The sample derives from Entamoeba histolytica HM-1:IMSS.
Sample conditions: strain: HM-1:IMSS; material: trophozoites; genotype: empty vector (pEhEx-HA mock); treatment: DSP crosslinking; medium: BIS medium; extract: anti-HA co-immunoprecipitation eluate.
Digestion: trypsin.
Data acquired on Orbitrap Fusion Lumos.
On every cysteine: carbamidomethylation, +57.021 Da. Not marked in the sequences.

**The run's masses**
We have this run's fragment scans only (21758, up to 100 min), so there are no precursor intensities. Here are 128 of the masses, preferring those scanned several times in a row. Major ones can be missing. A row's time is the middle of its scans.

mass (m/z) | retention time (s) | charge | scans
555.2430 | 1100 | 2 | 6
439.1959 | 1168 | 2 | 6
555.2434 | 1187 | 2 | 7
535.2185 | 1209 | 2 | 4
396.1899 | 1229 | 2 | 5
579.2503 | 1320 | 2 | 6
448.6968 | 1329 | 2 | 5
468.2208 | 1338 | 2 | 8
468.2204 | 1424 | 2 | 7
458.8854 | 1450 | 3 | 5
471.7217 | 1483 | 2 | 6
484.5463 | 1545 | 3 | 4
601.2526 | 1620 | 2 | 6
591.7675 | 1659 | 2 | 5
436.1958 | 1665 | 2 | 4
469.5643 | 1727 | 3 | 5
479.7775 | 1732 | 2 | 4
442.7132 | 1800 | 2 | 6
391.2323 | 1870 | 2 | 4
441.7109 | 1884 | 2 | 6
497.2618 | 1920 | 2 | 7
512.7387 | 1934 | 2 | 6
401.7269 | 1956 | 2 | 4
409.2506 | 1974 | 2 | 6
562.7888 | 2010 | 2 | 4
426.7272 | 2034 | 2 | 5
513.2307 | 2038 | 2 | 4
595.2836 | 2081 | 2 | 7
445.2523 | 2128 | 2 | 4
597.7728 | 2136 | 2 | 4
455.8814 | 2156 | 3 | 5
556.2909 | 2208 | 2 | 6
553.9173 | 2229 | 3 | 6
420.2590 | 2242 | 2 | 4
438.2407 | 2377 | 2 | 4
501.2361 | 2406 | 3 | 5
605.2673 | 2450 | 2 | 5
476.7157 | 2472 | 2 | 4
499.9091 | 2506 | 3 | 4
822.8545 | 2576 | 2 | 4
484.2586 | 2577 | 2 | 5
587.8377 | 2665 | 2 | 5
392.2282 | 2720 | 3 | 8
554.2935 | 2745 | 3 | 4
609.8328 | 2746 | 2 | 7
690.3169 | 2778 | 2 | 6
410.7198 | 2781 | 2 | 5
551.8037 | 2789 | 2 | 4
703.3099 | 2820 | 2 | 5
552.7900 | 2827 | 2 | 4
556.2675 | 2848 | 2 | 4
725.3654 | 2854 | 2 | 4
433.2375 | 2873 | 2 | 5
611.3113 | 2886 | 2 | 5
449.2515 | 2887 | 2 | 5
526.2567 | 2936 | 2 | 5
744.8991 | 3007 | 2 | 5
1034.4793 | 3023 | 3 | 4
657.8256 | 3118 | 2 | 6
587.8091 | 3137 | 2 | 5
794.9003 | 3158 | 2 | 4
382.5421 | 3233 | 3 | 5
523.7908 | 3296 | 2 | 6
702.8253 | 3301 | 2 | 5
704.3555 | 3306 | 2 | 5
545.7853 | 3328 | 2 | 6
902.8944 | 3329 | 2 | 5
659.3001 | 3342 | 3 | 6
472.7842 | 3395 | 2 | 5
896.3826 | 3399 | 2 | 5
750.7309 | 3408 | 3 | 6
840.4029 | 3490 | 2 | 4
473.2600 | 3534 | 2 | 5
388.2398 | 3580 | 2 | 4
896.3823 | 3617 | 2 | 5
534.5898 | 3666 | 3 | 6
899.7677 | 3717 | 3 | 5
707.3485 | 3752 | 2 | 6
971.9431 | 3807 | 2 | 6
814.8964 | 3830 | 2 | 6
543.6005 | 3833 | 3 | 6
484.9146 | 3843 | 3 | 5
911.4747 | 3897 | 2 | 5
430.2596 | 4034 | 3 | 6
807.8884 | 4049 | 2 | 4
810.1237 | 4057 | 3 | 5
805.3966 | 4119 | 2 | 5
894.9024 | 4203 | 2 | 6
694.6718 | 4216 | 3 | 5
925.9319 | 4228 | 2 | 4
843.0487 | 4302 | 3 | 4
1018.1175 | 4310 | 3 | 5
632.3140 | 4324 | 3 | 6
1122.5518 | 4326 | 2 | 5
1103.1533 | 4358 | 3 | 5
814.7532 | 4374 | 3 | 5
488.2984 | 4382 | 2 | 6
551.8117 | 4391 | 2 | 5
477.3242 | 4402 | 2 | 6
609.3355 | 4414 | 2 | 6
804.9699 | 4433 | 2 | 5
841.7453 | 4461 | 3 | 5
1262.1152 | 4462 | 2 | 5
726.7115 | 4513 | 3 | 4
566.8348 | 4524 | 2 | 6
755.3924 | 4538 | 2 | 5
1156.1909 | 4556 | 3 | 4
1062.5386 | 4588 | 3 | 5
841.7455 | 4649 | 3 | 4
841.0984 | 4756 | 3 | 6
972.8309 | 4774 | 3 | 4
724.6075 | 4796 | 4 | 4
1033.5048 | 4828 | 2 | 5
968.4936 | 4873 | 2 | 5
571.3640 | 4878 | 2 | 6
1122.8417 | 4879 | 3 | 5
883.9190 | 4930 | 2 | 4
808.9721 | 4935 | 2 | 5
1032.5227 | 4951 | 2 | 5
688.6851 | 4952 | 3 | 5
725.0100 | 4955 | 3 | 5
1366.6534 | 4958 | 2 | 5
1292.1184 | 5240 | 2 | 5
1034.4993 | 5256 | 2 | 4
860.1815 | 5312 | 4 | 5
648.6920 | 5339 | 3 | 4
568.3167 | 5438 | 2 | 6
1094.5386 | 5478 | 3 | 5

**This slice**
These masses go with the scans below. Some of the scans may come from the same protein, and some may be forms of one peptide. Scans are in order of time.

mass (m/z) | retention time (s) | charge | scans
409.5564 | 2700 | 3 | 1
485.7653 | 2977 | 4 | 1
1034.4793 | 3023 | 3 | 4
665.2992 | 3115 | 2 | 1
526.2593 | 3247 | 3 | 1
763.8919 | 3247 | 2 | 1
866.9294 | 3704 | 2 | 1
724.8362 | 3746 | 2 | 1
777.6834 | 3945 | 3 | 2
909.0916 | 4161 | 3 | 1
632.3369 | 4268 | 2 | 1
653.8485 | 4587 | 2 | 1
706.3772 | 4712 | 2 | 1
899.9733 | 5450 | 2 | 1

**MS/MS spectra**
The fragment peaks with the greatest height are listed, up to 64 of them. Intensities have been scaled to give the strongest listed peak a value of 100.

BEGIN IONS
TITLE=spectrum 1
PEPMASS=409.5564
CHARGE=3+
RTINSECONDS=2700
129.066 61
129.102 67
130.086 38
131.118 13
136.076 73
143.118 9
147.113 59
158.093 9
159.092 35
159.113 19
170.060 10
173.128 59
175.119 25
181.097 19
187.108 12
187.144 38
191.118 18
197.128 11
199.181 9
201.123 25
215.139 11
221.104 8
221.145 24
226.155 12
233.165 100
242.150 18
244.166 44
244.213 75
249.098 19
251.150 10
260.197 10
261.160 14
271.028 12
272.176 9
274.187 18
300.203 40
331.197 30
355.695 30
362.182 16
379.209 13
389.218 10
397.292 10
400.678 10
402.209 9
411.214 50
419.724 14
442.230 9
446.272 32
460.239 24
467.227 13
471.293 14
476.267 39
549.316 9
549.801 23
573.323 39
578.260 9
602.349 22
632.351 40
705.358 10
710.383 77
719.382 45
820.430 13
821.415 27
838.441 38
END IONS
Best candidate: GAFIQHLESPK, 99%
Annotated peaks: 710.383 y6, 129.102 y1-H2O, 129.066 b2, 147.113 y1, 411.214 y7-NH3++, 244.166 y2, 476.267 y8++, 573.323 y5, 838.441 y7, 130.086 y1-NH3, 331.197 y3, 355.695 y6++, 821.415 y7-NH3, 460.239 y4, 549.801 y9++, 419.724 y7++, 379.209 internal IQH, 820.430 y7-H2O, 467.227 internal HLES, 226.155 y2-H2O, 389.218 b4, 442.230 y4-H2O

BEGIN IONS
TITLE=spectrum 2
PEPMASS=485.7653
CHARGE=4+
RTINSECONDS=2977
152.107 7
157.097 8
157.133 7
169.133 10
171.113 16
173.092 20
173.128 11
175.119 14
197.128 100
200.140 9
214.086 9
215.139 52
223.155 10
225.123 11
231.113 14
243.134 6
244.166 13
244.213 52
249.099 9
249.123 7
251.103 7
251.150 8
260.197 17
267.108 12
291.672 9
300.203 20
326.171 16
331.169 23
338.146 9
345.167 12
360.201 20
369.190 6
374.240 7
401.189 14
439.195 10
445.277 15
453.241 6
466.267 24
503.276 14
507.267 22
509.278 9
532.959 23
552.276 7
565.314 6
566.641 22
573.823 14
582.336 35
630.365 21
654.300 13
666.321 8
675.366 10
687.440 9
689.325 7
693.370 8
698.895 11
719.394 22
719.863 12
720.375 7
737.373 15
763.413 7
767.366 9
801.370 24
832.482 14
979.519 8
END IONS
Best candidate: EITAEHINTVLHHANIK, 99%
Annotated peaks: 215.139 a2, 582.336 y5, 466.267 y12+++, 532.959 y14+++, 719.394 y6, 566.641 y15+++, 630.365 y11++, 360.201 y6++, 260.197 y2, 326.171 b3-H2O, 445.277 y4, 832.482 y7, 573.823 y10++, 698.895 y12++, 225.123 b2-H2O, 439.195 internal TAEH, 291.672 y5++, 338.146 internal AEH, 509.278 y13+++, 374.240 y3, 763.413 y13++, 243.134 b2, 565.314 y5-NH3

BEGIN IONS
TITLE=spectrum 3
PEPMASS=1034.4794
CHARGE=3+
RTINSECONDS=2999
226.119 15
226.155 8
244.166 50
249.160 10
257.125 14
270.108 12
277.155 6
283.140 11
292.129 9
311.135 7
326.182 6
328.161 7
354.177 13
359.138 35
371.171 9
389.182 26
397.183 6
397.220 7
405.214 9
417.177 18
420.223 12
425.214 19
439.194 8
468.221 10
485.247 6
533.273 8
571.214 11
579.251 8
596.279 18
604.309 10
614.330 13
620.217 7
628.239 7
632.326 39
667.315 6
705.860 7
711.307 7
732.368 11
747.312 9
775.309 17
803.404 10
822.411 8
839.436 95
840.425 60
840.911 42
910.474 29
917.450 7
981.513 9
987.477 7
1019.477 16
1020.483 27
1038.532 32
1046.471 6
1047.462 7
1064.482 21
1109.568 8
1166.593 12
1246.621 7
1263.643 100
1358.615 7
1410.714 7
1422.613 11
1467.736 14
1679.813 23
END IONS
Best candidate: unassigned
A peptide near this m/z would explain some peaks: LYQQAGAAGGM(ox)PGGM(ox)PNGFPGAGAAPQGNAQPK [z=3] - 244.166 y2, 277.155 b2, 405.214 b3, 533.273 b4, 604.309 b5, 614.330 y6, 732.368 b7, 803.404 b8, 839.436 y8, 910.474 y9, 917.450 b10, 981.513 y10, 1038.532 y11, 1064.482 b11, 1109.568 y12, 1166.593 y13, 1263.643 y14, 1410.714 y15, 1422.613 b15, 1467.736 y16

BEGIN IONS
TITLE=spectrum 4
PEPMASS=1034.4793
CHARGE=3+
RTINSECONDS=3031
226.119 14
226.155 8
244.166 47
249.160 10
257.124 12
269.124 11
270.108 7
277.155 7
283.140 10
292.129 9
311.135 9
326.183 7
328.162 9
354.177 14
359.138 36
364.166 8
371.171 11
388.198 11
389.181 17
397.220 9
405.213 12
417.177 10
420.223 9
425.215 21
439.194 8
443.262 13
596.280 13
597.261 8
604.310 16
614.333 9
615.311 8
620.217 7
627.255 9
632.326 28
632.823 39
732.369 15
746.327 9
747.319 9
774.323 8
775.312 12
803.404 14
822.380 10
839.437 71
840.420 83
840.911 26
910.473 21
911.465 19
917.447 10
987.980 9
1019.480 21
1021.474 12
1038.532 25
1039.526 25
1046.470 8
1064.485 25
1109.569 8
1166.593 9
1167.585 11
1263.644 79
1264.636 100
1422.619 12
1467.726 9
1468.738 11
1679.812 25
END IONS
Best candidate: no reliable match

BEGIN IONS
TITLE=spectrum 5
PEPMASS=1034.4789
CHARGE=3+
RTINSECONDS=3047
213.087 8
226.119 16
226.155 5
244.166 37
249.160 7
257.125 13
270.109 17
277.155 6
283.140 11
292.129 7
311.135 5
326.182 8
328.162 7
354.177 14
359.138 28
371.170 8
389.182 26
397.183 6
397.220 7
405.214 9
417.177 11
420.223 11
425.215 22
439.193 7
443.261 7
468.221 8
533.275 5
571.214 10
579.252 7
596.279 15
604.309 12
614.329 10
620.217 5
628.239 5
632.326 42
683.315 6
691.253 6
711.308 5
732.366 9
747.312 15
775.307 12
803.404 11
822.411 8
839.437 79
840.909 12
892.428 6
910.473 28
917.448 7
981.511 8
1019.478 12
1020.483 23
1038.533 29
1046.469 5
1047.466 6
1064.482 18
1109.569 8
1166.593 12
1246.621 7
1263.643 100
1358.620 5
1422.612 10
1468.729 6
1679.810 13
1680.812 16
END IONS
Best candidate: not identified

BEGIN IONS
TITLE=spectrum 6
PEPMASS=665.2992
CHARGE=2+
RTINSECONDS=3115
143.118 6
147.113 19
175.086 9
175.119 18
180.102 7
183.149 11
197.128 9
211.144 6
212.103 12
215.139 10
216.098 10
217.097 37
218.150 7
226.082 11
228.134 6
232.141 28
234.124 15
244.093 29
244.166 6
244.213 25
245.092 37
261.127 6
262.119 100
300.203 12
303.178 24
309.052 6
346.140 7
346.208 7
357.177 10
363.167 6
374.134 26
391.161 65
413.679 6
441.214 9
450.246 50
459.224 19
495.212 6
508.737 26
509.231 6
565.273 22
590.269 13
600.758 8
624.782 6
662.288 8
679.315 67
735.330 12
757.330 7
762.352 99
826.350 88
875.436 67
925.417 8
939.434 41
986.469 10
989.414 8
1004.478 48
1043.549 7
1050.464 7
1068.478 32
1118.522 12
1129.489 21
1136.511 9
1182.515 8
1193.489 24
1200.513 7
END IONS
Best candidate: FNEIM(ox)NDFAGR, 99%
Annotated peaks: 262.119 b2, 762.352 y7-CH4SO, 826.350 y7, 875.436 y8-CH4SO, 679.315 y6, 391.161 b3, 450.246 y4, 1004.478 y9-CH4SO, 939.434 y8, 245.092 b2-NH3, 1068.478 y9, 244.093 internal NE, 232.141 y2, 374.134 b3-NH3, 303.178 y3, 565.273 y5, 175.119 y1, 234.124 a2, 1118.522 y10-CH4SO, 226.082 internal NE-H2O, 216.098 internal NE-CO, 357.177 internal NEI, 662.288 y6-NH3, 1182.515 y10, 1050.464 y9-H2O, 413.679 y7++, 363.167 a3, 261.127 internal IM(ox)

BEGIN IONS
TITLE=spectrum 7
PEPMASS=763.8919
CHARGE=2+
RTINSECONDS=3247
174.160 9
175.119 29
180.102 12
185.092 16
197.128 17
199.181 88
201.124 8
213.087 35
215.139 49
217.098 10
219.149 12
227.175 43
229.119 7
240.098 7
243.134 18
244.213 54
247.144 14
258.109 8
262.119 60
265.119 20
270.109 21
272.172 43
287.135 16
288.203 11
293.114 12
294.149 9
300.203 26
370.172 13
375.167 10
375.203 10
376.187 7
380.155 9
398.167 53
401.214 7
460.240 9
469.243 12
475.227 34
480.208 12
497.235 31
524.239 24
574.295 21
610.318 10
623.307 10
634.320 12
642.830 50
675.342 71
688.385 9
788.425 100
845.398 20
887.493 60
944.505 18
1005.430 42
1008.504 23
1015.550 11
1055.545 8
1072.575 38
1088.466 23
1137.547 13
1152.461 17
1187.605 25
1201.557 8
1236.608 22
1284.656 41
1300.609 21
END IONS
Best candidate: IIYEGTNLVTEM(ox)K, 90%
Annotated peaks: 199.181 a2, 227.175 b2, 524.239 y4, 1008.504 y9, 1236.608 y11-CH4SO, 1300.609 y11, 944.505 y9-CH4SO, 1137.547 y10, 623.307 y5, 460.240 y4-CH4SO, 294.149 y2

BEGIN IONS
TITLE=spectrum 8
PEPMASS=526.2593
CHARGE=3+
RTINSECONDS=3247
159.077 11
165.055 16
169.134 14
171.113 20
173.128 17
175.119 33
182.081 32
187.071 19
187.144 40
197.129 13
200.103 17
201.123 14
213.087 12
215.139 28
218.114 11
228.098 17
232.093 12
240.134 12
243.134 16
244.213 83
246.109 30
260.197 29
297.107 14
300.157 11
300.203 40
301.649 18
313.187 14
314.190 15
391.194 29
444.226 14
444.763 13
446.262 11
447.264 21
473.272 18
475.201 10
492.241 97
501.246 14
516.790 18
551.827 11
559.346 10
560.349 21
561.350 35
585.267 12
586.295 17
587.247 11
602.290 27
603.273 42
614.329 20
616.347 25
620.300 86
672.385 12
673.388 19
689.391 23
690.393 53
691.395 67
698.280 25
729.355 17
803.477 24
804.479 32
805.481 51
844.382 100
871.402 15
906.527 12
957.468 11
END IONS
Best candidate: KEWGLDDIQTSER, 99%
Annotated peaks: 844.382 b7, 492.241 y4, 620.300 y5, 603.273 y5-NH3, 175.119 y1, 391.194 y3, 602.290 y5-H2O, 614.329 b5, 301.649 y5-H2O++, 729.355 b6, 444.226 b3, 501.246 b4, 240.134 b2-H2O, 957.468 b8

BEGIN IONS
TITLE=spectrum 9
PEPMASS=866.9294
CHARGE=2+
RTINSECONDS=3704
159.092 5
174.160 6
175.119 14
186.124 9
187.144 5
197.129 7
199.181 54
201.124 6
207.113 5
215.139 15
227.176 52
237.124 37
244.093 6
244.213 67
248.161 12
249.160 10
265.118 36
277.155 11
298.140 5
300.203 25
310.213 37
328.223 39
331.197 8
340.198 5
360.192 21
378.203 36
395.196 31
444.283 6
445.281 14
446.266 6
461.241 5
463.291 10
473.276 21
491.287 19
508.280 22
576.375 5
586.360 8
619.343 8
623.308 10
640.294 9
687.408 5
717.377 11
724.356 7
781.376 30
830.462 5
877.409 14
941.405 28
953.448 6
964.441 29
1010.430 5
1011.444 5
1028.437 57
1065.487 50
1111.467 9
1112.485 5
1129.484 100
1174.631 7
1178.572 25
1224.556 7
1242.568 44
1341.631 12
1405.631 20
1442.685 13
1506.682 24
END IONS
Best candidate: LLTYLTSCGTDIM(ox)TK, 99%
Annotated peaks: 1129.484 y10, 1028.437 y9, 199.181 a2, 227.176 b2, 1065.487 y10-CH4SO, 1242.568 y11, 328.223 b3, 237.124 internal TY-CO, 310.213 b3-H2O, 378.203 internal LTY, 265.118 internal TY, 395.196 y3, 781.376 y7, 964.441 y9-CH4SO, 941.405 y8, 1178.572 y11-CH4SO, 1506.682 y13, 508.280 y4, 360.192 internal LTY-H2O, 473.276 b4-H2O, 1405.631 y12, 491.287 b4, 215.139 internal LT, 877.409 y8-CH4SO, 1442.685 y13-CH4SO, 1341.631 y12-CH4SO, 248.161 y2, 717.377 y7-CH4SO, 277.155 internal YL, 463.291 a4, 623.308 y5, 249.160 internal YL-CO, 1111.467 y10-H2O, 331.197 y3-CH4SO, 586.360 b5-H2O, 197.129 internal LT-H2O, 724.356 y6, 1224.556 y11-H2O, 444.283 y4-CH4SO, 1010.430 y9-H2O, 187.144 internal LT-CO, 687.408 b6-H2O

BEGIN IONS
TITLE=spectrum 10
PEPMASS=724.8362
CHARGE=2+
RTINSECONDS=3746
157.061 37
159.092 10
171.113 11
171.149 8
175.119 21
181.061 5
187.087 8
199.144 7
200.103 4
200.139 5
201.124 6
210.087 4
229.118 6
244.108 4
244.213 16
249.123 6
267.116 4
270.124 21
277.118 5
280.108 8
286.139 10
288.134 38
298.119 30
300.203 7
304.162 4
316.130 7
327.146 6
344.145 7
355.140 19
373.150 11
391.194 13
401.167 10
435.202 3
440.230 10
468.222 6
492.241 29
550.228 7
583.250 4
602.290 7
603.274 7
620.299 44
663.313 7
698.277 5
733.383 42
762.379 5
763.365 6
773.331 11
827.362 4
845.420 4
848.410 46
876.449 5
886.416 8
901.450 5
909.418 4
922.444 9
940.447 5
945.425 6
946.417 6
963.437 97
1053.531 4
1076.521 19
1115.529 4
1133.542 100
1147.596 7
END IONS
Against scan 8, this peptide measures about 128.10 Da lighter. Recurring here: scan 8's y1, y3, y4 and y5. Shifted by that mass: scan 8's b3 to 316.130 (b2 here), b4 to 373.150 (b3 here).
Best candidate: EWGLDDIQTSER, 99%
Annotated peaks: 1133.542 y10, 963.437 y8, 848.410 y7, 620.299 y5, 733.383 y6, 288.134 a2, 298.119 b2-H2O, 492.241 y4, 175.119 y1, 355.140 b3-H2O, 1076.521 y9, 391.194 y3, 373.150 b3, 171.113 internal GL, 401.167 internal GLDD, 159.092 imm W, 286.139 internal GLD, 603.274 y5-NH3, 344.145 internal LDD, 602.290 y5-H2O, 316.130 b2, 945.425 y8-H2O, 201.124 internal LD-CO, 468.222 b4-H2O, 229.118 internal LD, 946.417 y8-NH3, 698.277 b6-H2O, 304.162 y2, 1115.529 y10-H2O, 244.108 internal WG, 583.250 b5-H2O

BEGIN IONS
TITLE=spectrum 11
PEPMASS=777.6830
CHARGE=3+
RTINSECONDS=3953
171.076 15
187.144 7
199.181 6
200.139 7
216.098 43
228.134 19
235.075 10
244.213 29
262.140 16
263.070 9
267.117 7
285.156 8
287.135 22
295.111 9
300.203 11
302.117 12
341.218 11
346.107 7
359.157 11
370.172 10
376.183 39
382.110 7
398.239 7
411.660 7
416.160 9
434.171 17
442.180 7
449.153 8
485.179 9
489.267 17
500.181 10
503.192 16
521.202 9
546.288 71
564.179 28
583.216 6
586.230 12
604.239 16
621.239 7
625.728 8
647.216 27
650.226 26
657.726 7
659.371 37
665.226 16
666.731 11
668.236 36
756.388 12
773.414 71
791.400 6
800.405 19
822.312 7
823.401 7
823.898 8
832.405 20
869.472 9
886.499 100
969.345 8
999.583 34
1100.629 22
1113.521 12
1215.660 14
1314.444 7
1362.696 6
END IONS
Best candidate: not identified

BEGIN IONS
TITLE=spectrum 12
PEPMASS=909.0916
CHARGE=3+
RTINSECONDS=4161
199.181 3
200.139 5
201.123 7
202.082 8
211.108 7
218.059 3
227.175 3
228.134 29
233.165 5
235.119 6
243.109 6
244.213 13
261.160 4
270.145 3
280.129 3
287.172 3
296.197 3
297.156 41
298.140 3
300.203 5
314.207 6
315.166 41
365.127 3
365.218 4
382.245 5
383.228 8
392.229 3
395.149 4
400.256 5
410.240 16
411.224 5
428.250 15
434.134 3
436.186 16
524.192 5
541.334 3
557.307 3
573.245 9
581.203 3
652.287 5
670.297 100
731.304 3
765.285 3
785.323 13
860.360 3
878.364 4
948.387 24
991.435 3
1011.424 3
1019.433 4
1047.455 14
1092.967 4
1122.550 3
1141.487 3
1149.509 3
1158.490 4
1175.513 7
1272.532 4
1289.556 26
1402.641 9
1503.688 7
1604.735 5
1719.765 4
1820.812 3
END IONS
Best candidate: INSILFGCTDTTINQVYDPHCEK, 99%
Annotated peaks: 670.297 y5, 297.156 b3-H2O, 315.166 b3, 228.134 b2, 1289.556 y10, 948.387 y7, 410.240 b4-H2O, 436.186 y3, 428.250 b4, 1047.455 y8, 785.323 y6, 573.245 y4, 1402.641 y11, 202.082 internal NS, 201.123 internal SI, 1503.688 y12, 211.108 b2-NH3, 1175.513 y9, 243.109 internal NQ, 235.119 internal PH, 314.207 internal SIL, 652.287 y5-H2O, 200.139 a2, 524.192 internal PHCE, 1604.735 y13, 233.165 internal LF-CO, 400.256 a4, 411.224 b4-NH3, 1158.490 y9-NH3, 1272.532 y10-NH3, 261.160 internal LF, 1092.967 y18++, 1719.765 y14, 1019.433 y17++, 395.149 internal PHC, 227.175 internal IL, 218.059 internal GC, 199.181 internal IL-CO, 287.172 a3, 365.127 internal FGC, 298.140 b3-NH3, 1820.812 y15, 1149.509 y19++, 296.197 internal SIL-H2O, 434.134 internal GCTD, 541.334 b5

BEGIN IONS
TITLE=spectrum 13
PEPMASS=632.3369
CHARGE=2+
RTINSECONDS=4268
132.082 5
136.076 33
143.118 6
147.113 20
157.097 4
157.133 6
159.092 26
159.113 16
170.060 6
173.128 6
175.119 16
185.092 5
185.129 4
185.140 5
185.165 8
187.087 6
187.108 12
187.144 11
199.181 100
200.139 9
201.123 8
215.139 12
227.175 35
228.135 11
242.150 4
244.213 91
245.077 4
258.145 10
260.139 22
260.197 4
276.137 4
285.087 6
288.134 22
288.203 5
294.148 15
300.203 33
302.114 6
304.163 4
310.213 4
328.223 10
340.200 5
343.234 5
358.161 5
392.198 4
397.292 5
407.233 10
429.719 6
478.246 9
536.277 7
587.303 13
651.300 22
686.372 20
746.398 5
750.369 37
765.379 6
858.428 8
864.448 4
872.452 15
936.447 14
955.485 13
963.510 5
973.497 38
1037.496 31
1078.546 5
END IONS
Best candidate: LITWVDELM(ox)K, 99%
Annotated peaks: 199.181 a2, 973.497 y8-CH4SO, 750.369 y6, 227.175 b2, 1037.496 y8, 159.092 imm W, 651.300 y5, 686.372 y6-CH4SO, 147.113 y1, 294.148 y2, 872.452 y7-CH4SO, 936.447 y7, 587.303 y5-CH4SO, 407.233 y3, 328.223 b3, 536.277 y4, 358.161 internal DEL, 343.234 y3-CH4SO, 310.213 b3-H2O, 276.137 y2-H2O

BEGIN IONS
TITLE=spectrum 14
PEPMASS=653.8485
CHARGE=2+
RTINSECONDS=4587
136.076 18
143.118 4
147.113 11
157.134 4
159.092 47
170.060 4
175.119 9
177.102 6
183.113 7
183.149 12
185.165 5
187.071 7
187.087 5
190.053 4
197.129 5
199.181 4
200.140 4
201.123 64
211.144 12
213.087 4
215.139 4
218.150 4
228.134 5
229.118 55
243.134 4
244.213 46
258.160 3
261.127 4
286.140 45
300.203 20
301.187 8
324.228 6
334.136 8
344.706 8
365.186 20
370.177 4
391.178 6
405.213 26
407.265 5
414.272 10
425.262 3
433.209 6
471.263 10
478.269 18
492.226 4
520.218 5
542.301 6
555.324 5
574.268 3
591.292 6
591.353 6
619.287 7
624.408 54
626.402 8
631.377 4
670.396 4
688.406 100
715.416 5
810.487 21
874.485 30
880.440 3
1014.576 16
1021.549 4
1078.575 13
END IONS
Best candidate: VEGFWPIIM(ox)AK, 99%
Annotated peaks: 688.406 y6, 201.123 a2, 229.118 b2, 624.408 y6-CH4SO, 159.092 imm W, 286.140 b3, 874.485 y7, 405.213 a4, 810.487 y7-CH4SO, 365.186 y3, 478.269 y4, 1014.576 y9-CH4SO, 1078.575 y9, 183.149 internal PI-CO, 211.144 internal PI, 147.113 y1, 471.263 internal PIIM(ox), 414.272 y4-CH4SO, 301.187 y3-CH4SO, 344.706 y6++, 187.071 internal EG, 619.287 b5, 324.228 internal PII, 542.301 internal PIIM(ox)A, 391.178 internal GFW, 591.292 a5, 433.209 b4, 591.353 y5, 520.218 internal EGFW, 261.127 internal IM(ox), 1021.549 y8, 200.140 y2-H2O, 218.150 y2

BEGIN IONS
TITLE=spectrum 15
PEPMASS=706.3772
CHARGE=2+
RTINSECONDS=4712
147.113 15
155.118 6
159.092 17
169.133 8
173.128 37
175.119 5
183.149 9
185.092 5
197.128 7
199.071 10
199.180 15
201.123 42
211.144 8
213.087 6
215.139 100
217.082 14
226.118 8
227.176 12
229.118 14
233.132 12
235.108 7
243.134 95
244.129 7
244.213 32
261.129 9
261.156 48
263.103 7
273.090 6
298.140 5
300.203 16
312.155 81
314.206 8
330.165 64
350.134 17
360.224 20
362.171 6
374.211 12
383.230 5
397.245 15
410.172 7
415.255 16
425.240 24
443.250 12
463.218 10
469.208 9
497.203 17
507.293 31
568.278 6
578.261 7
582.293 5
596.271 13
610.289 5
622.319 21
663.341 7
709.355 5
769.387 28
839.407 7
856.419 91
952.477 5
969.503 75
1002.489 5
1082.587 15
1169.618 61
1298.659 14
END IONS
Best candidate: IESIISFDFVNK, 99%
Annotated peaks: 215.139 a2, 243.134 b2, 856.419 y7, 312.155 b3-H2O, 969.503 y8, 330.165 b3, 1169.618 y10, 261.156 y2, 201.123 internal SI, 173.128 internal SI-CO, 507.293 y4, 769.387 y6, 425.240 b4-H2O, 622.319 y5, 360.224 y3, 497.203 internal SFDF, 350.134 internal SFD, 415.255 a4, 199.180 internal II-CO, 1082.587 y9, 147.113 y1, 217.082 internal ES, 1298.659 y11, 443.250 b4, 227.176 internal II, 199.071 internal ES-H2O, 463.218 internal ISFD, 314.206 internal SII, 263.103 internal FD, 410.172 internal FDF, 235.108 internal SF, 244.129 y2-NH3, 362.171 internal DFV, 952.477 y8-NH3

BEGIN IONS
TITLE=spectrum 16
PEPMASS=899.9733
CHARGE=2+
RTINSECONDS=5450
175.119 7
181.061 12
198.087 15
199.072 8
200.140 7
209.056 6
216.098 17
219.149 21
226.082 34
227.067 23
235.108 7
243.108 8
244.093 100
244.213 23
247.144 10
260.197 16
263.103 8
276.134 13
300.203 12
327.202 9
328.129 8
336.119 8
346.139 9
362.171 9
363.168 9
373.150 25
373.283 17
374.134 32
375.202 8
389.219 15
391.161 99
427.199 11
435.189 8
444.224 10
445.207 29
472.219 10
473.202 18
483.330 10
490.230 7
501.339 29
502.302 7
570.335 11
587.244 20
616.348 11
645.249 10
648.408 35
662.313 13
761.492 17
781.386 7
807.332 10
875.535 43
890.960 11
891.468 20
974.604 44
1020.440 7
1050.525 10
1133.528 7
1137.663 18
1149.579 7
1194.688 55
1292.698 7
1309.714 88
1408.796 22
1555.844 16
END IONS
Best candidate: QDFVDGYVNLFQLLK, 99%
Annotated peaks: 244.093 b2, 391.161 b3, 1309.714 y11, 1194.688 y10, 974.604 y8, 875.535 y7, 648.408 y5, 226.082 b2-H2O, 374.134 b3-NH3, 501.339 y4, 373.150 b3-H2O, 227.067 b2-NH3, 1408.796 y12, 219.149 internal FV-CO, 891.468 parent-NH3++, 587.244 b5-H2O, 473.202 b4-NH3, 1137.663 y9, 761.492 y6, 373.283 y3, 216.098 a2, 260.197 y2, 1555.844 y13, 389.219 internal LFQ, 276.134 internal FQ, 890.960 parent-H2O++, 472.219 b4-H2O, 247.144 internal FV, 645.249 b6-NH3, 807.332 b7-H2O, 483.330 y4-H2O, 362.171 internal DFV, 327.202 internal VNL, 363.168 a3, 375.202 internal NLF, 263.103 internal DF, 336.119 internal DGY, 435.189 internal VDGY, 235.108 internal DF-CO, 502.302 internal LFQL, 1292.698 y11-NH3, 490.230 b4, 1133.528 b10-H2O, 1020.440 b9-H2O

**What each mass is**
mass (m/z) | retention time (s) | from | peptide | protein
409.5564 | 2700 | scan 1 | GAFIQHLESPK | Uncharacterized protein (C4LUS9)
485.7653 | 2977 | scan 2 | EITAEHINTVLHHANIK | 60S acidic ribosomal protein P1, putative (C4LZ75)
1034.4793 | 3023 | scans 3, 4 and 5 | no label | -
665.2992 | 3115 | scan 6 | FNEIM(ox)NDFAGR | Uncharacterized protein (C4LUS9)
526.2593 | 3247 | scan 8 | KEWGLDDIQTSER | Uncharacterized protein (C4LUS9)
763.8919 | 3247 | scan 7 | IIYEGTNLVTEM(ox)K | TPR repeat protein (C4M7P7)
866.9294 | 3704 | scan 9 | LLTYLTSCGTDIM(ox)TK | Uncharacterized protein (C4LUS9)
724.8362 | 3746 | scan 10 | EWGLDDIQTSER | Uncharacterized protein (C4LUS9)
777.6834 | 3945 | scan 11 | no label | -
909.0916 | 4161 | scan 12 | INSILFGCTDTTINQVYDPHCEK | Uncharacterized protein (C4LUS9)
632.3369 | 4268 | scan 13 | LITWVDELM(ox)K | Uncharacterized protein (C4LUS9)
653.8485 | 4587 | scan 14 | VEGFWPIIM(ox)AK | 60S acidic ribosomal protein P1, putative (C4LZ75)
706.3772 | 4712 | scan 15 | IESIISFDFVNK | Uncharacterized protein (C4LUS9)
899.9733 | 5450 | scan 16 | QDFVDGYVNLFQLLK | TPR repeat protein (C4M7P7)

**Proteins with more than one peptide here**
- Scans 1, 6, 8, 9, 10, 12, 13 and 15: 8 peptides of Uncharacterized protein (EHI_178650, C4LUS9). These scans cover residues 110-120, 204-228, 257-271, 302-312, 448-470 and 480-489 of its 512 residues.
- Scans 2 and 14: 2 peptides of 60S acidic ribosomal protein P1, putative (EHI_104660, C4LZ75). These scans cover residues 25-52 of its 106 residues.
- Scans 7 and 16: 2 peptides of TPR repeat protein (EHI_091100, C4M7P7). These scans cover residues 389-403 and 761-773 of its 931 residues.